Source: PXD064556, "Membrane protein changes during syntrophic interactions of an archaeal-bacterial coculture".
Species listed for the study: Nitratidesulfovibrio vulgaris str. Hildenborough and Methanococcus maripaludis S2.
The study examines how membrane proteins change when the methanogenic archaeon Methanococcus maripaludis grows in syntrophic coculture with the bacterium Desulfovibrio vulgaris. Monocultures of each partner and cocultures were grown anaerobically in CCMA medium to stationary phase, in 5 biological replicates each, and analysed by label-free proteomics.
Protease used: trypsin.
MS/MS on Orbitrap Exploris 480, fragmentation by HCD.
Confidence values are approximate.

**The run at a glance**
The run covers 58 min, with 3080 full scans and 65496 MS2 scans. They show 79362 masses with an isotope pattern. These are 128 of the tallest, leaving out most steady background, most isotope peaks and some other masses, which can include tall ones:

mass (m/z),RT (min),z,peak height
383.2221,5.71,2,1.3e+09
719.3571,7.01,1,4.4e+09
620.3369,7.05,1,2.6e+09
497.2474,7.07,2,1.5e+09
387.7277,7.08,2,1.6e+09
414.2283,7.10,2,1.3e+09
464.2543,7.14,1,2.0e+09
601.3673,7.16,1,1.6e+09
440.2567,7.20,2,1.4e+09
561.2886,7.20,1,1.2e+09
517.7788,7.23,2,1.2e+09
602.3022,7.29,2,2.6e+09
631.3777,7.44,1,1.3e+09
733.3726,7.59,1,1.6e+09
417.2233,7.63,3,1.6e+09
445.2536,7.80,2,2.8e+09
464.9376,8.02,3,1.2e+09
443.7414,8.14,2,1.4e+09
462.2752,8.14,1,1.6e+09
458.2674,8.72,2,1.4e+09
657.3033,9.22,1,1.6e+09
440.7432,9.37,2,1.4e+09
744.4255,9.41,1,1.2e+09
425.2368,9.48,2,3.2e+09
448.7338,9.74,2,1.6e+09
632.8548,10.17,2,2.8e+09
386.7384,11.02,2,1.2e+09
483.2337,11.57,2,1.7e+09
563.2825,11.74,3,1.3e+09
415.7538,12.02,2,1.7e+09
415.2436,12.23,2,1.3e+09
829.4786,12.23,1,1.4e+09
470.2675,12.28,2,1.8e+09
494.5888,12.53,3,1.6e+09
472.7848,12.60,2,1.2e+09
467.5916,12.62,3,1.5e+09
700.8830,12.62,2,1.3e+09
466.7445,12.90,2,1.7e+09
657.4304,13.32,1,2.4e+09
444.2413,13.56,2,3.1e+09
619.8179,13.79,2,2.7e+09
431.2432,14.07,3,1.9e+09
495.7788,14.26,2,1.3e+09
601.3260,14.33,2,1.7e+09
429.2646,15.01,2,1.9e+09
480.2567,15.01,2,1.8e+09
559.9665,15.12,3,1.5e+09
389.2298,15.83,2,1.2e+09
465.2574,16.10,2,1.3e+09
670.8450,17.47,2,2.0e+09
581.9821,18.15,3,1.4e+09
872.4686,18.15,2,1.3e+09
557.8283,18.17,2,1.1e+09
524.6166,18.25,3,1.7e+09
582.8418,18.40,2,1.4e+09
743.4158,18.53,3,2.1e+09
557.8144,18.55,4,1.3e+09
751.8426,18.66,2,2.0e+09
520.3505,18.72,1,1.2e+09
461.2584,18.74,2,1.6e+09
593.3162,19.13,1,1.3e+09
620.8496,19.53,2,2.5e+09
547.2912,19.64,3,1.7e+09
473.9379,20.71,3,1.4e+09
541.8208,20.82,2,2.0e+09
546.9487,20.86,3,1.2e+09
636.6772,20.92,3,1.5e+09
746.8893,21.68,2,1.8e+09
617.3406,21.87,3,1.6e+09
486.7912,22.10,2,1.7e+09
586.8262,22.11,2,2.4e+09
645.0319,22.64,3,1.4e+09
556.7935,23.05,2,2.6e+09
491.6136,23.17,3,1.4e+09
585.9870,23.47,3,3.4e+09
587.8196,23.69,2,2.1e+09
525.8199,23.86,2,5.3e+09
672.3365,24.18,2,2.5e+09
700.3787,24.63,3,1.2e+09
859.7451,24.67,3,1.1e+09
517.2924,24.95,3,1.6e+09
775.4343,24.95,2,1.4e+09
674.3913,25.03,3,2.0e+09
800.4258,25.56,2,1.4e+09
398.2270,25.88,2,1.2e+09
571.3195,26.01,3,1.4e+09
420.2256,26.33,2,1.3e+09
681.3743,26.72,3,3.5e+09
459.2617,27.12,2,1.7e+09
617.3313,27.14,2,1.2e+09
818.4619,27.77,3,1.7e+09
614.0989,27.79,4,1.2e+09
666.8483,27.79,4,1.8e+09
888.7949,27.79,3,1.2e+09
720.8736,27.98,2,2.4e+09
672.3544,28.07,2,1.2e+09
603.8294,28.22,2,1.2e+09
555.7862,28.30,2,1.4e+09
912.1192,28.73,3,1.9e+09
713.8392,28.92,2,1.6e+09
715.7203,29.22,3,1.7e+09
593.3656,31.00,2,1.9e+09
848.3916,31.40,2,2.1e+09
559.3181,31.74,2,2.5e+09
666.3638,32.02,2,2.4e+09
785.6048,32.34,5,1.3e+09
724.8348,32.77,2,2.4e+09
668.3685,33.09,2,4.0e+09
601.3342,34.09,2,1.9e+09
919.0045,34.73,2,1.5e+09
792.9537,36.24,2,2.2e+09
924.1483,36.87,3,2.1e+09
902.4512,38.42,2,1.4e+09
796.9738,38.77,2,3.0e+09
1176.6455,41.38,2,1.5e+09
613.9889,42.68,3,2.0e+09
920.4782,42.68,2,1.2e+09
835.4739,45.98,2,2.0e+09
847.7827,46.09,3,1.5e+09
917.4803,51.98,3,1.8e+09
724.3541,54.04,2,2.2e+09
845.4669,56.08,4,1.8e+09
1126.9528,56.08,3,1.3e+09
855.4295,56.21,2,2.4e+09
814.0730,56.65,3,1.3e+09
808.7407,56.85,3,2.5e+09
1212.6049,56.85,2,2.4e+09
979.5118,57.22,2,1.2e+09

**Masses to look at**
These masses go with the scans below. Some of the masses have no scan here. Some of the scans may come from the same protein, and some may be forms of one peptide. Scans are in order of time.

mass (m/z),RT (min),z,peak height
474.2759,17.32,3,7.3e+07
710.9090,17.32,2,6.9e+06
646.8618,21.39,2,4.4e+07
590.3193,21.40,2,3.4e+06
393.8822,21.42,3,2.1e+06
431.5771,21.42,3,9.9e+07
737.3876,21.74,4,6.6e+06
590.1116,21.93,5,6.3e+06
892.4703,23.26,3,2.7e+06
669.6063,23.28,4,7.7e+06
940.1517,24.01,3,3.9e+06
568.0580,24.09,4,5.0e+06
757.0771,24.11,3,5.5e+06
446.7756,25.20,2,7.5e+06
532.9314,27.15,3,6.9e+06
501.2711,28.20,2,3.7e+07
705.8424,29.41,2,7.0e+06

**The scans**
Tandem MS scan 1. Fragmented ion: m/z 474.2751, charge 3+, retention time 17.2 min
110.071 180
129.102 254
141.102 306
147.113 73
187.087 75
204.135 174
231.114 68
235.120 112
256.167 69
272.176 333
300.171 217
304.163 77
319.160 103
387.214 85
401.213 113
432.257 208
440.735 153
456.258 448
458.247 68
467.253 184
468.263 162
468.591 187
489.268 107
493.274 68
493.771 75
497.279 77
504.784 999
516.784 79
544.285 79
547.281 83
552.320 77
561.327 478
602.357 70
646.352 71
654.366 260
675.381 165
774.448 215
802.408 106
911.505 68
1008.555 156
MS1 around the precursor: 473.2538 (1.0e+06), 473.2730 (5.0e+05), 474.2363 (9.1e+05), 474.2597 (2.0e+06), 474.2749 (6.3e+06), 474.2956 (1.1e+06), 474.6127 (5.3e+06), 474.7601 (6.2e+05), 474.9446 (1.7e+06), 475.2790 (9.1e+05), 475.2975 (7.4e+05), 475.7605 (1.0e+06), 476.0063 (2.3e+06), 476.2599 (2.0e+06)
Match: LWLPHVKDERK
How sure: high, 99%
Next best: n/a
Source protein: Type-2 serine--tRNA ligase (serS, O30520)
Marked peaks: 147.113 = y1; 432.257 = y3; 547.281 = y4; 675.381 = y5; 774.448 = y6; 911.505 = y7; 456.258 = y7^2; 1008.555 = y8; 504.784 = y8^2; 561.327 = y9^2; 654.366 = y10^2; 300.171 = b2; 129.102 = y1-H2O; 552.320 = y9-H2O^2; 272.176 = a2; 235.120 = int(PH); 110.071 = immonium H

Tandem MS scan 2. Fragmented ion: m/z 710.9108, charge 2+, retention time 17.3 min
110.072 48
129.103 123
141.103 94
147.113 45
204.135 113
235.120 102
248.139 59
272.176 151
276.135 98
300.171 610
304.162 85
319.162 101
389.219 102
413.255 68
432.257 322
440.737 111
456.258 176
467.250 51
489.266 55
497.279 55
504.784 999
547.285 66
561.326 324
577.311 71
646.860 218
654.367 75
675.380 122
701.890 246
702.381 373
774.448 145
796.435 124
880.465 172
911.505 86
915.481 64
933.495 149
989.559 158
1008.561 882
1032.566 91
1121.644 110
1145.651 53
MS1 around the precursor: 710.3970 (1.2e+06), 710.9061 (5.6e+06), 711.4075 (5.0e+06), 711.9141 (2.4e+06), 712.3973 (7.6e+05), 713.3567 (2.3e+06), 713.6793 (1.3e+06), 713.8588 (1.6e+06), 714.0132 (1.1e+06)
Same neutral mass as scan 1, in a different charge state and at about the same time. Recurring here: that scan's y5, y6, y7, y7^2, y8, y8^2, y9^2 and y10^2.
Match: LWLPHVKDERK
How sure: high, 99%
Next best: n/a
Source protein: Type-2 serine--tRNA ligase (serS, O30520)
Marked peaks: 147.113 = y1; 432.257 = y3; 547.285 = y4; 675.380 = y5; 774.448 = y6; 911.505 = y7; 456.258 = y7^2; 1008.561 = y8; 504.784 = y8^2; 1121.644 = y9; 561.326 = y9^2; 654.367 = y10^2; 300.171 = b2; 413.255 = b3; 989.559 = b8; 129.103 = y1-H2O; 272.176 = a2; 235.120 = int(PH); 577.311 = int(PHVKD); 110.072 = immonium H

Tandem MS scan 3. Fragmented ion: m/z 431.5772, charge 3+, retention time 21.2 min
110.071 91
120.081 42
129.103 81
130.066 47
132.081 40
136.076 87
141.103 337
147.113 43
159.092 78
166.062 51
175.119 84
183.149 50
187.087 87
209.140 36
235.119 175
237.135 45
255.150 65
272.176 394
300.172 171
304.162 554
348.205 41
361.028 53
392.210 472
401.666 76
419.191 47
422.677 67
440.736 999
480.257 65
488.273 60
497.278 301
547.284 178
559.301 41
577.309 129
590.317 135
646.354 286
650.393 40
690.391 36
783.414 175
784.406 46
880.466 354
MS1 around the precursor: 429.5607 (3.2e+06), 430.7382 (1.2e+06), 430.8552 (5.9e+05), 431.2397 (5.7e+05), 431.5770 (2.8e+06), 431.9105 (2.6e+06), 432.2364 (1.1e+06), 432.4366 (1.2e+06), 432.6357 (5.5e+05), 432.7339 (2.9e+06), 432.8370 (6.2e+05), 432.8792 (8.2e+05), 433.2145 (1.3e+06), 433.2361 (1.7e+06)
Compared with scan 1, the neutral mass is about 128.09 Da lighter. Shared peaks include that scan's b2. Shifted by that mass: scan 1's y3 to 304.162 (y2 here), y4 to 419.191 (y3 here), y5 to 547.284 (y4 here), y6 to 646.354 (y5 here), y7 to 783.414 (y6 here).
Match: LWLPHVKDER
How sure: high, 99%
Next best: n/a
Source protein: Type-2 serine--tRNA ligase (serS, O30520)
Marked peaks: 175.119 = y1; 304.162 = y2; 419.191 = y3; 547.284 = y4; 646.354 = y5; 783.414 = y6; 392.210 = y6^2; 880.466 = y7; 440.736 = y7^2; 497.278 = y8^2; 590.317 = y9^2; 300.172 = b2; 488.273 = y8-H2O^2; 272.176 = a2; 209.140 = int(HV-CO); 235.119 = int(PH); 237.135 = int(HV); 348.205 = int(LPH); 480.257 = int(HVKD); 577.309 = int(PHVKD); 110.071 = immonium H; 159.092 = immonium W

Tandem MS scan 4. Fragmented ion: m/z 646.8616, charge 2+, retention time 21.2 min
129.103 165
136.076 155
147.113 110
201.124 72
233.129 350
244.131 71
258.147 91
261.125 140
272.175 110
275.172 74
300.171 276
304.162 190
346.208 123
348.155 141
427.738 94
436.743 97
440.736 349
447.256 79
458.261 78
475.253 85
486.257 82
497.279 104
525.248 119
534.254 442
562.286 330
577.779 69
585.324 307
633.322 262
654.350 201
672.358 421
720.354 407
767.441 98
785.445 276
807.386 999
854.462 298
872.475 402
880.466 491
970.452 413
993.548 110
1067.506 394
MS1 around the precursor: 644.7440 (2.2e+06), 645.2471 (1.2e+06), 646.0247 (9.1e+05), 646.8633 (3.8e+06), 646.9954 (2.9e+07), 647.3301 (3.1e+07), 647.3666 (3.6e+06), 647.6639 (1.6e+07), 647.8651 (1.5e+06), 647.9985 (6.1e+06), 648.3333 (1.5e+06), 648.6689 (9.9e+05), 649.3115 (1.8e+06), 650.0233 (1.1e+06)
Same neutral mass as scan 3, in a different charge state and at about the same time. Shared peaks include scan 3's b2, y2, y7, y7^2 and y8^2.
Match: LWLPHVKDER
How sure: fairly high, 90%
Next best: n/a
Source protein: Type-2 serine--tRNA ligase (serS, O30520)
Marked peaks: 304.162 = y2; 880.466 = y7; 440.736 = y7^2; 993.548 = y8; 497.279 = y8^2; 300.171 = b2; 272.175 = a2
Further peaks fit a co-eluting peptide: KDEIVSISPYSSASEAQK, 3+, precursor 647.00. Ions: 147.113 = y1; 244.131 = b2; 275.172 = y2; 346.208 = y3; 475.253 = y4; 486.257 = b4; 562.286 = y5; 585.324 = b5; 633.322 = y6; 672.358 = b6; 720.354 = y7; 785.445 = b7; 807.386 = y8; 872.475 = b8; 970.452 = y9; 1067.506 = y10

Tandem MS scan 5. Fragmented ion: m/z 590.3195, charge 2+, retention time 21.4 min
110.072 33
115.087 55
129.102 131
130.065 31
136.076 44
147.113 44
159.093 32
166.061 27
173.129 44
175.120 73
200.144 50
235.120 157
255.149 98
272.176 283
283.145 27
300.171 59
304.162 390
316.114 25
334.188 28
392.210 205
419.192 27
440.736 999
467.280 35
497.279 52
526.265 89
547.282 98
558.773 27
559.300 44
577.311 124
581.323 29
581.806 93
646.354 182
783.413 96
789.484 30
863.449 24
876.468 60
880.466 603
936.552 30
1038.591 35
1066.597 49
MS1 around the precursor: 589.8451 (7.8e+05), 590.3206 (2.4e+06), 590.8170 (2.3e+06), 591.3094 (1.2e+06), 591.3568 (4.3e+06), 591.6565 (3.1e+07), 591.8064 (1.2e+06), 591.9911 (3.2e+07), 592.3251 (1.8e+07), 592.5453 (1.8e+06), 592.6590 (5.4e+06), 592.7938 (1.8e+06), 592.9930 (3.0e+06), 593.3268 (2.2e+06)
Relative to scan 4, the neutral mass is about 113.08 Da lighter. The two peak together, so the shorter may have broken off the longer in the ion source. Shared peaks include scan 4's y2, y7, y7^2 and y8^2.
Match: WLPHVKDER
How sure: high, 99%
Next best: n/a
Source protein: Type-2 serine--tRNA ligase (serS, O30520)
Marked peaks: 175.120 = y1; 304.162 = y2; 419.192 = y3; 547.282 = y4; 646.354 = y5; 783.413 = y6; 392.210 = y6^2; 880.466 = y7; 440.736 = y7^2; 497.279 = y8^2; 300.171 = b2; 876.468 = b7; 272.176 = a2; 581.806 = parent-NH3^2; 235.120 = int(PH); 334.188 = int(PHV); 577.311 = int(PHVKD); 110.072 = immonium H; 159.093 = immonium W

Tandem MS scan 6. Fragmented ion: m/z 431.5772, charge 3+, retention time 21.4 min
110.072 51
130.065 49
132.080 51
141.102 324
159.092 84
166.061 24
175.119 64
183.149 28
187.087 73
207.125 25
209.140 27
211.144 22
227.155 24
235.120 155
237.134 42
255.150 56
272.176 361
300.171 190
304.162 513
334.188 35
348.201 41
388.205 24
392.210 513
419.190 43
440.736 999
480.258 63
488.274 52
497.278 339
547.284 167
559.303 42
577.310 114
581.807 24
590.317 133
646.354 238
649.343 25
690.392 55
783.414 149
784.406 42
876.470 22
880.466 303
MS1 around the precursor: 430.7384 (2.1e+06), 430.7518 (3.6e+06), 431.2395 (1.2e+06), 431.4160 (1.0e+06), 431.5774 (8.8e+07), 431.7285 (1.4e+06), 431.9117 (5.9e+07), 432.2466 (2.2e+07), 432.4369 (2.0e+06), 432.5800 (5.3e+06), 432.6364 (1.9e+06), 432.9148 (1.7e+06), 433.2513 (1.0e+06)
Same precursor as scan 3 and at about the same time. The peaks in common include scan 3's y4, y5, y6, y6^2, y7, y7^2, y8^2 and y9^2.
Match: LWLPHVKDER
How sure: high, 99%
Next best: n/a
Source protein: Type-2 serine--tRNA ligase (serS, O30520)
Marked peaks: 175.119 = y1; 304.162 = y2; 419.190 = y3; 547.284 = y4; 646.354 = y5; 783.414 = y6; 392.210 = y6^2; 880.466 = y7; 440.736 = y7^2; 497.278 = y8^2; 590.317 = y9^2; 300.171 = b2; 488.274 = y8-H2O^2; 581.807 = y9-NH3^2; 272.176 = a2; 183.149 = int(LP-CO); 207.125 = int(PH-CO); 209.140 = int(HV-CO); 211.144 = int(LP); 235.120 = int(PH); 237.134 = int(HV); 334.188 = int(PHV); 348.201 = int(LPH); 480.258 = int(HVKD); 577.310 = int(PHVKD); 110.072 = immonium H; 159.092 = immonium W

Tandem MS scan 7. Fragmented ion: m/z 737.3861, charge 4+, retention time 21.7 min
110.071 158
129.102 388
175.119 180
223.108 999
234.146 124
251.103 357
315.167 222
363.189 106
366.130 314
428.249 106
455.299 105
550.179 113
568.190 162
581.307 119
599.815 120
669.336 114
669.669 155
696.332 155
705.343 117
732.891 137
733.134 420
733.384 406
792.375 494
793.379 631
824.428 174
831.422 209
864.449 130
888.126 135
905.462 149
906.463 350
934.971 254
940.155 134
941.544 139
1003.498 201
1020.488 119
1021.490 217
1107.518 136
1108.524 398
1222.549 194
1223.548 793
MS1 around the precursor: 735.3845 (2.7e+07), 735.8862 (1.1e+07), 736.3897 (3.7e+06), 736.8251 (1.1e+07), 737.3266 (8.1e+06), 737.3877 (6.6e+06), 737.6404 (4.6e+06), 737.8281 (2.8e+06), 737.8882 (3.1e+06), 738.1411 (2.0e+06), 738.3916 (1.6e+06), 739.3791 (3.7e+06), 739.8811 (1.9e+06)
Match: KGVAVTSANIHGTHFVEGFGIKDYKDR
How sure: fairly high, 90%
Next best: n/a
Source protein: Type-2 serine--tRNA ligase (serS, O30520)
Marked peaks: 175.119 = y1; 581.307 = y4; 696.332 = y5; 824.428 = y6; 599.815 = y10^2; 906.463 = y15^2; 934.971 = y16^2; 1003.498 = y17^2; 669.336 = y17^3; 831.422 = y22^3; 864.449 = y23^3; 888.126 = y24^3; 940.155 = y26^3; 455.299 = b5; 941.544 = b10; 732.891 = parent-H2O^4; 733.134 = parent-NH3^4; 110.071 = immonium H; 669.669 = y17^3 iso1; 733.384 = parent-NH3^4 iso1
Further peaks fit a co-eluting peptide: SYDSDISNDIESK, 2+, precursor 736.82. Ions: 234.146 = y2; 251.103 = b2; 363.189 = y3; 366.130 = b3; 568.190 = b5; 705.343 = y6; 792.375 = y7; 905.462 = y8; 1020.488 = y9; 1107.518 = y10; 1222.549 = y11

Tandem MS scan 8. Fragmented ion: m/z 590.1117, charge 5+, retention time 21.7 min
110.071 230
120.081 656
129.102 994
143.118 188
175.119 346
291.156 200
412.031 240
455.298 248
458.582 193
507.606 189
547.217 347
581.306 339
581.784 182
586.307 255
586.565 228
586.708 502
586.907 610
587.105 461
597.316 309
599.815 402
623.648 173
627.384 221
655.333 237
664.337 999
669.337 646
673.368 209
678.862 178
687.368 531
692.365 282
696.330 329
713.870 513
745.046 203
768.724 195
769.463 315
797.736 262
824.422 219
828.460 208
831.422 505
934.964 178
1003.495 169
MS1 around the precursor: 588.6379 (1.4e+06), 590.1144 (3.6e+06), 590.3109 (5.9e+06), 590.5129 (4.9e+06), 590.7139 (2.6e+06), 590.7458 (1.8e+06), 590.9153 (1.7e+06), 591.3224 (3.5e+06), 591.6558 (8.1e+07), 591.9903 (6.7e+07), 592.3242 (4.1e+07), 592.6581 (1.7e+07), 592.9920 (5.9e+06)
Same neutral mass as scan 7, in a different charge state and at about the same time. Recurring here: scan 7's y4, y5, y6, y10^2, y16^2, y17^2, y17^3 and y22^3.
Match: KGVAVTSANIHGTHFVEGFGIKDYKDR
How sure: high, 99%
Next best: n/a
Source protein: Type-2 serine--tRNA ligase (serS, O30520)
Marked peaks: 175.119 = y1; 581.306 = y4; 291.156 = y4^2; 696.330 = y5; 824.422 = y6; 599.815 = y10^2; 664.337 = y11^2; 713.870 = y12^2; 934.964 = y16^2; 623.648 = y16^3; 1003.495 = y17^2; 669.337 = y17^3; 745.046 = y19^3; 768.724 = y20^3; 797.736 = y21^3; 831.422 = y22^3; 455.298 = b5; 828.460 = b9; 687.368 = b14^2; 458.582 = b14^3; 507.606 = b15^3; 655.333 = y11-H2O^2; 678.862 = b14-NH3^2; 586.708 = parent-NH3^5; 110.071 = immonium H; 120.081 = immonium F; 586.907 = parent-NH3^5 iso1; 587.105 = parent-NH3^5 iso2

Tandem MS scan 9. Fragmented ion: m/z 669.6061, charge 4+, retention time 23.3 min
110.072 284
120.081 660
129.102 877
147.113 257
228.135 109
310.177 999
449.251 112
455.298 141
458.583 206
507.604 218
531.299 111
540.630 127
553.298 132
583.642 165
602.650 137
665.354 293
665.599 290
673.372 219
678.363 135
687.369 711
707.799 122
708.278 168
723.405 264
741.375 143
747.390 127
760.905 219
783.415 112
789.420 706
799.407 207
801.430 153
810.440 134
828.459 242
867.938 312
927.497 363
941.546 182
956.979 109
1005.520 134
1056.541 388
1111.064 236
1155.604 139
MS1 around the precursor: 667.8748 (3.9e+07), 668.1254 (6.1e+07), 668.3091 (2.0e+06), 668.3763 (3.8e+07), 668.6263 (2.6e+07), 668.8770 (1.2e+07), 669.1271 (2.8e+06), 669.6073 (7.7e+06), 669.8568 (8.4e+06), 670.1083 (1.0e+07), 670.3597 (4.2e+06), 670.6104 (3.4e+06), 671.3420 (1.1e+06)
Compared with scan 7, this peptide measures about 271.12 Da lighter. Recurring here: that scan's b5 and b10. Shifted by that mass, divided by the ion's charge: that scan's y6 to 553.298 (y4 here), y16^2 to 799.407 (y14^2 here), y17^2 to 867.938 (y15^2 here).
Match: KGVAVTSANIHGTHFVEGFGIKDYK
How sure: high, 99%
Next best: n/a
Source protein: Type-2 serine--tRNA ligase (serS, O30520)
Marked peaks: 147.113 = y1; 310.177 = y2; 553.298 = y4; 723.405 = y6; 927.497 = y8; 1056.541 = y9; 1155.604 = y10; 799.407 = y14^2; 867.938 = y15^2; 1111.064 = y20^2; 455.298 = b5; 828.459 = b9; 941.546 = b10; 687.369 = b14^2; 458.583 = b14^3; 760.905 = b15^2; 507.604 = b15^3; 810.440 = b16^2; 540.630 = b16^3; 583.642 = b17^3; 602.650 = b18^3; 1005.520 = b20^2; 789.420 = b23^3; 129.102 = y1-H2O; 531.299 = b11-NH3^2; 678.363 = b14-H2O^2; 801.430 = b16-H2O^2; 665.354 = parent-NH3^4; 228.135 = int(NI); 110.072 = immonium H; 120.081 = immonium F; 665.599 = parent-NH3^4 iso1

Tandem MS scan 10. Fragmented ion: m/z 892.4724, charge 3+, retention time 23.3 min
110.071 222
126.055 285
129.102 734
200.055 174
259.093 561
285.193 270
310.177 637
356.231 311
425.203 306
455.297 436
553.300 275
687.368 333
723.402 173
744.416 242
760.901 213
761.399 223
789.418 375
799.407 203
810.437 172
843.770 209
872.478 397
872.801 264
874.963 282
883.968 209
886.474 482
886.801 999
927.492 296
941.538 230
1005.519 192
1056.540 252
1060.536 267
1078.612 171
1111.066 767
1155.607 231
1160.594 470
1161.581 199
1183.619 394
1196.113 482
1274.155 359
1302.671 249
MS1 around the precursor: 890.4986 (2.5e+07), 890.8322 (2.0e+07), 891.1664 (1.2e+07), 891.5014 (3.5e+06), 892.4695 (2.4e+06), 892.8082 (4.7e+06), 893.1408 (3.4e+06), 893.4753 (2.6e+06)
Same neutral mass as scan 9, at another charge and at about the same time. Shared peaks include scan 9's y2, y4, y6, y8, y9, y10, y14^2 and y20^2.
Match: KGVAVTSANIHGTHFVEGFGIKDYK
How sure: high, 99%
Next best: n/a
Source protein: Type-2 serine--tRNA ligase (serS, O30520)
Marked peaks: 310.177 = y2; 425.203 = y3; 553.300 = y4; 723.402 = y6; 927.492 = y8; 1056.540 = y9; 1155.607 = y10; 1302.671 = y11; 799.407 = y14^2; 1060.536 = y19^2; 1111.066 = y20^2; 1160.594 = y21^2; 1196.113 = y22^2; 1274.155 = y24^2; 285.193 = b3; 356.231 = b4; 455.297 = b5; 941.538 = b10; 1078.612 = b11; 687.368 = b14^2; 760.901 = b15^2; 810.437 = b16^2; 874.963 = b17^2; 1005.519 = b20^2; 1183.619 = b23^2; 129.102 = y1-H2O; 886.474 = parent-H2O^3; 886.801 = parent-NH3^3; 110.071 = immonium H; 761.399 = b15^2 iso1

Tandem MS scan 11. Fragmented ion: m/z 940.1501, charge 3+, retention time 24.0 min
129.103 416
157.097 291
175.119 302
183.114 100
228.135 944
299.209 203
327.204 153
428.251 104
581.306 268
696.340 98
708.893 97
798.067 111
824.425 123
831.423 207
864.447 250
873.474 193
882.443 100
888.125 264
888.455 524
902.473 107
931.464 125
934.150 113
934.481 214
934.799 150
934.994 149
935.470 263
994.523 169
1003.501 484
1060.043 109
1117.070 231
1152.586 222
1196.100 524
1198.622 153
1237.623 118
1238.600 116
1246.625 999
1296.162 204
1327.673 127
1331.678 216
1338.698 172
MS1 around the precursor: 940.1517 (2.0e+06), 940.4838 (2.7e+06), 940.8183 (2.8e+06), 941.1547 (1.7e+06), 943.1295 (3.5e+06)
Relative to scan 7, this peptide measures about 128.09 Da lighter. The peaks in common include that scan's y1, y4, y5, y6, y17^2, y23^3 and y24^3. Moved by the same mass: that scan's b5 to 327.204 (b4 here).
Match: GVAVTSANIHGTHFVEGFGIKDYKDR
How sure: high, 99%
Next best: n/a
Source protein: Type-2 serine--tRNA ligase (serS, O30520)
Marked peaks: 175.119 = y1; 581.306 = y4; 696.340 = y5; 824.425 = y6; 1198.622 = y10; 1327.673 = y11; 1003.501 = y17^2; 1060.043 = y18^2; 1117.070 = y19^2; 1152.586 = y20^2; 1196.100 = y21^2; 1246.625 = y22^2; 1296.162 = y23^2; 864.447 = y23^3; 1331.678 = y24^2; 888.125 = y24^3; 157.097 = b2; 228.135 = b3; 327.204 = b4; 428.251 = b5; 1237.623 = y22-H2O^2; 129.103 = a2; 299.209 = a4; 934.150 = parent-H2O^3; 934.481 = parent-NH3^3; 888.455 = y24^3 iso1

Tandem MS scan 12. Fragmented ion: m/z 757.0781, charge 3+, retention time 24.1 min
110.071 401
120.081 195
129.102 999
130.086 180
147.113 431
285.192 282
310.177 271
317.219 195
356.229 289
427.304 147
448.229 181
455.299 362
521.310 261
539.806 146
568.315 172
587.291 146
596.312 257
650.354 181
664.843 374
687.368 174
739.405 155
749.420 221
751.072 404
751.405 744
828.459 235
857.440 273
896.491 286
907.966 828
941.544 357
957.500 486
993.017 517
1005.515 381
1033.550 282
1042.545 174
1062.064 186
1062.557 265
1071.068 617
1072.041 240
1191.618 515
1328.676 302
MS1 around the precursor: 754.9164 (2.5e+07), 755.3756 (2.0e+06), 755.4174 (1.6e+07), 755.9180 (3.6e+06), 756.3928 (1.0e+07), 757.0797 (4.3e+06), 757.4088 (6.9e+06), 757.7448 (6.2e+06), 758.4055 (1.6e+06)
Compared with scan 9, the neutral mass is about 406.18 Da lighter. Shared peaks include scan 9's b5, b9, b10, b14^2, b20^2 and y1. Shifted by that mass, divided by the ion's charge: that scan's y6 to 317.219 (y3 here), y8 to 521.310 (y5 here), y9 to 650.354 (y6 here), y10 to 749.420 (y7 here), y14^2 to 596.312 (y11^2 here).
Match: KGVAVTSANIHGTHFVEGFGIK
How sure: high, 99%
Next best: n/a
Source protein: Type-2 serine--tRNA ligase (serS, O30520)
Marked peaks: 147.113 = y1; 317.219 = y3; 521.310 = y5; 650.354 = y6; 749.420 = y7; 896.491 = y8; 1033.550 = y9; 1191.618 = y11; 596.312 = y11^2; 1328.676 = y12; 664.843 = y12^2; 857.440 = y16^2; 907.966 = y17^2; 957.500 = y18^2; 993.017 = y19^2; 1042.545 = y20^2; 1071.068 = y21^2; 285.192 = b3; 356.229 = b4; 455.299 = b5; 828.459 = b9; 941.544 = b10; 539.806 = b11^2; 568.315 = b12^2; 687.368 = b14^2; 1005.515 = b20^2; 1062.064 = b21^2; 129.102 = y1-H2O; 130.086 = y1-NH3; 1062.557 = y21-NH3^2; 427.304 = a5; 751.072 = parent-H2O^3; 751.405 = parent-NH3^3; 110.071 = immonium H; 120.081 = immonium F

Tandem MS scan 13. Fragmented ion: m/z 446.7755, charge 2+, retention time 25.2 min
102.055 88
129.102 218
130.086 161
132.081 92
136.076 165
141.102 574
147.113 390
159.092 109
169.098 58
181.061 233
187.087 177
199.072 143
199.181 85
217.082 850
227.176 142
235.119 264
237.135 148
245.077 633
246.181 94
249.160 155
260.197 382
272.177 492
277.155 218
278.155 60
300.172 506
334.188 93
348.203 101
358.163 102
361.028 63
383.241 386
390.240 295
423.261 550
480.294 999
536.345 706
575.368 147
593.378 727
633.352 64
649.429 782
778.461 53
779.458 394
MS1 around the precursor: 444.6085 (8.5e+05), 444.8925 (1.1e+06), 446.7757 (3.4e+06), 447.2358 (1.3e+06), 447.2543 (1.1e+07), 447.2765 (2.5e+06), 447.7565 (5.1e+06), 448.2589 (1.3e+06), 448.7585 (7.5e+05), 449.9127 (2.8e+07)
Compared with scan 4, this peptide measures about 400.17 Da lighter. The peaks in common include that scan's b2. Shifted by that mass: that scan's y7 to 480.294 (y4 here), y8 to 593.378 (y5 here).
Match: LWLPHVK
How sure: high, 99%
Next best: n/a
Source protein: Type-2 serine--tRNA ligase (serS, O30520)
Marked peaks: 147.113 = y1; 246.181 = y2; 383.241 = y3; 480.294 = y4; 593.378 = y5; 779.458 = y6; 300.172 = b2; 129.102 = y1-H2O; 130.086 = y1-NH3; 272.177 = a2; 334.188 = int(PHV); 348.203 = int(LPH); 159.092 = immonium W

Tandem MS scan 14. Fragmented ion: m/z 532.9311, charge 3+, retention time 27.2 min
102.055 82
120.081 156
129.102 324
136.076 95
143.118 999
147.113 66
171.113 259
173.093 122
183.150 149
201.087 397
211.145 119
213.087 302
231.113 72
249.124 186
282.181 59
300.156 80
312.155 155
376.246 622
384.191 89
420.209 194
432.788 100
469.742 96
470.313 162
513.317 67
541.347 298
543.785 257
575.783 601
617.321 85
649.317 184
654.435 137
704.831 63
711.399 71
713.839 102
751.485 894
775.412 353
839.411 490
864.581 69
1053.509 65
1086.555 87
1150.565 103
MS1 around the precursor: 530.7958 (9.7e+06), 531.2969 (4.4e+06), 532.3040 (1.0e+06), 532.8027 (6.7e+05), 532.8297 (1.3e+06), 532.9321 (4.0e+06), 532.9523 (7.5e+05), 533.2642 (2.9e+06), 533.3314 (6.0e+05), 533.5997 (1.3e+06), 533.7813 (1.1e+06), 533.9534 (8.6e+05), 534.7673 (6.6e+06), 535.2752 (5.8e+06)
Match: GIEFPDVPKYEM[Oxidation]R
How sure: high, 99%
Next best: n/a
Source protein: Type-2 serine--tRNA ligase (serS, O30520)
Marked peaks: 839.411 = y6; 420.209 = y6^2; 469.742 = y7^2; 1053.509 = y8; 1150.565 = y9; 575.783 = y9^2; 649.317 = y10^2; 713.839 = y11^2; 171.113 = b2; 300.156 = b3; 775.412 = y6-CH4SO; 1086.555 = y9-CH4SO; 543.785 = y9-CH4SO^2; 617.321 = y10-CH4SO^2; 704.831 = y11-H2O^2; 143.118 = a2; 312.155 = int(PDV); 102.055 = immonium E; 120.081 = immonium F; 136.076 = immonium Y

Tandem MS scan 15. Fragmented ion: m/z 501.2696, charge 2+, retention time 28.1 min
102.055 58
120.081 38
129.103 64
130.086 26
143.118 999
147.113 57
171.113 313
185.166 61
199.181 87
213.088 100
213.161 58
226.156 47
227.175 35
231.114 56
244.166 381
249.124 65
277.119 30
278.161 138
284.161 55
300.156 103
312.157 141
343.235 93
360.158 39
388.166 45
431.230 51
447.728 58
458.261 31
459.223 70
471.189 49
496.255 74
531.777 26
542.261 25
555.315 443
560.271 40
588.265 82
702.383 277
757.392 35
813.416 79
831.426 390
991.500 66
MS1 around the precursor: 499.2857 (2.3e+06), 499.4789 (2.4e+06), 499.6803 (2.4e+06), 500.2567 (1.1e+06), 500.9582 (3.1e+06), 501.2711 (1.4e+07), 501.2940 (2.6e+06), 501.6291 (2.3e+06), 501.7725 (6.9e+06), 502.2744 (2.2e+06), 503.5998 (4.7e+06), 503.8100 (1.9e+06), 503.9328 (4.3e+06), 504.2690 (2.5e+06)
Relative to scan 14, the neutral mass is about 595.25 Da lighter. The peaks in common include scan 14's b2 and b3. Shifted by that mass, divided by the ion's charge: that scan's y6 to 244.166 (y2 here), y8 to 458.261 (y4 here), y9 to 555.315 (y5 here), y9^2 to 278.161 (y5^2 here).
Match: GIEFPDVPK
How sure: high, 99%
Next best: n/a
Source protein: Type-2 serine--tRNA ligase (serS, O30520)
Marked peaks: 147.113 = y1; 244.166 = y2; 343.235 = y3; 458.261 = y4; 555.315 = y5; 278.161 = y5^2; 702.383 = y6; 831.426 = y7; 171.113 = b2; 300.156 = b3; 129.103 = y1-H2O; 130.086 = y1-NH3; 226.156 = y2-H2O; 813.416 = y7-H2O; 143.118 = a2; 213.088 = int(PD); 249.124 = int(EF-CO); 277.119 = int(EF); 312.157 = int(PDV); 360.158 = int(FPD); 459.223 = int(FPDV); 102.055 = immonium E; 120.081 = immonium F

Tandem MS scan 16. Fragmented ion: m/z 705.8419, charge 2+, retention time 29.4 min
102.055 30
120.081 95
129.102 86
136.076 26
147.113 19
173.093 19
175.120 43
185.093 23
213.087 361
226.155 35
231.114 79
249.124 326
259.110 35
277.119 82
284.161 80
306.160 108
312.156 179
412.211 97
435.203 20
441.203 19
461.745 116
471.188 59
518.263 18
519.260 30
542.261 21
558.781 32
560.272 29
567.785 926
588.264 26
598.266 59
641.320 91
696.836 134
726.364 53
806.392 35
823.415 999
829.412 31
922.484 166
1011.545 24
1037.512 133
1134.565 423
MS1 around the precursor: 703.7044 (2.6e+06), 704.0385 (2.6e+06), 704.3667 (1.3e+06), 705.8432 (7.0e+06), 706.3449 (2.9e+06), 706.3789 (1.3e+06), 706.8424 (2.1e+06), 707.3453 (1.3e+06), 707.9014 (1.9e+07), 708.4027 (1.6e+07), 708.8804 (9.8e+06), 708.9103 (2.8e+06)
Match: EFPDVPKYEMR
How sure: high, 99%
Next best: n/a
Source protein: Type-2 serine--tRNA ligase (serS, O30520)
Marked peaks: 175.120 = y1; 306.160 = y2; 435.203 = y3; 598.266 = y4; 726.364 = y5; 823.415 = y6; 412.211 = y6^2; 922.484 = y7; 461.745 = y7^2; 1037.512 = y8; 519.260 = y8^2; 1134.565 = y9; 567.785 = y9^2; 641.320 = y10^2; 277.119 = b2; 588.264 = b5; 806.392 = y6-NH3; 558.781 = y9-H2O^2; 259.110 = b2-H2O; 471.188 = b4-H2O; 102.055 = a1; 249.124 = a2; 560.272 = a5; 696.836 = parent-H2O^2; 185.093 = int(PD-CO); 213.087 = int(PD); 226.155 = int(PK); 312.156 = int(PDV); 518.263 = int(PKYE); 120.081 = immonium F; 136.076 = immonium Y

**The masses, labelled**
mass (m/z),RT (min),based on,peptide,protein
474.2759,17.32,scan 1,LWLPHVKDERK,serS
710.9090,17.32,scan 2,LWLPHVKDERK,serS
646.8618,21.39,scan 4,LWLPHVKDER,serS
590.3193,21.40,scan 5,WLPHVKDER,serS
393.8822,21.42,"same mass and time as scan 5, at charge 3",WLPHVKDER,serS
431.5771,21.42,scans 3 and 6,LWLPHVKDER,serS
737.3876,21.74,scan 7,KGVAVTSANIHGTHFVEGFGIKDYKDR,serS
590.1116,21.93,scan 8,KGVAVTSANIHGTHFVEGFGIKDYKDR,serS
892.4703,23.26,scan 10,KGVAVTSANIHGTHFVEGFGIKDYK,serS
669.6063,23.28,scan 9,KGVAVTSANIHGTHFVEGFGIKDYK,serS
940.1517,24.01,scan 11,GVAVTSANIHGTHFVEGFGIKDYKDR,serS
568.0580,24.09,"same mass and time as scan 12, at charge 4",KGVAVTSANIHGTHFVEGFGIK,serS
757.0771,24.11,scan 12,KGVAVTSANIHGTHFVEGFGIK,serS
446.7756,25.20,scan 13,LWLPHVK,serS
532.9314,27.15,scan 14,GIEFPDVPKYEM[Oxidation]R,serS
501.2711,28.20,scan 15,GIEFPDVPK,serS
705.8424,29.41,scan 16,EFPDVPKYEMR,serS

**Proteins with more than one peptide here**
- Scans 1, 2, 3, 4, 5, 6, 7, 8, 9, 10, 11, 12, 13, 14, 15 and 16: 11 peptides of Type-2 serine--tRNA ligase (serS, O30520). These scans cover residues 415-464 of its 514 residues.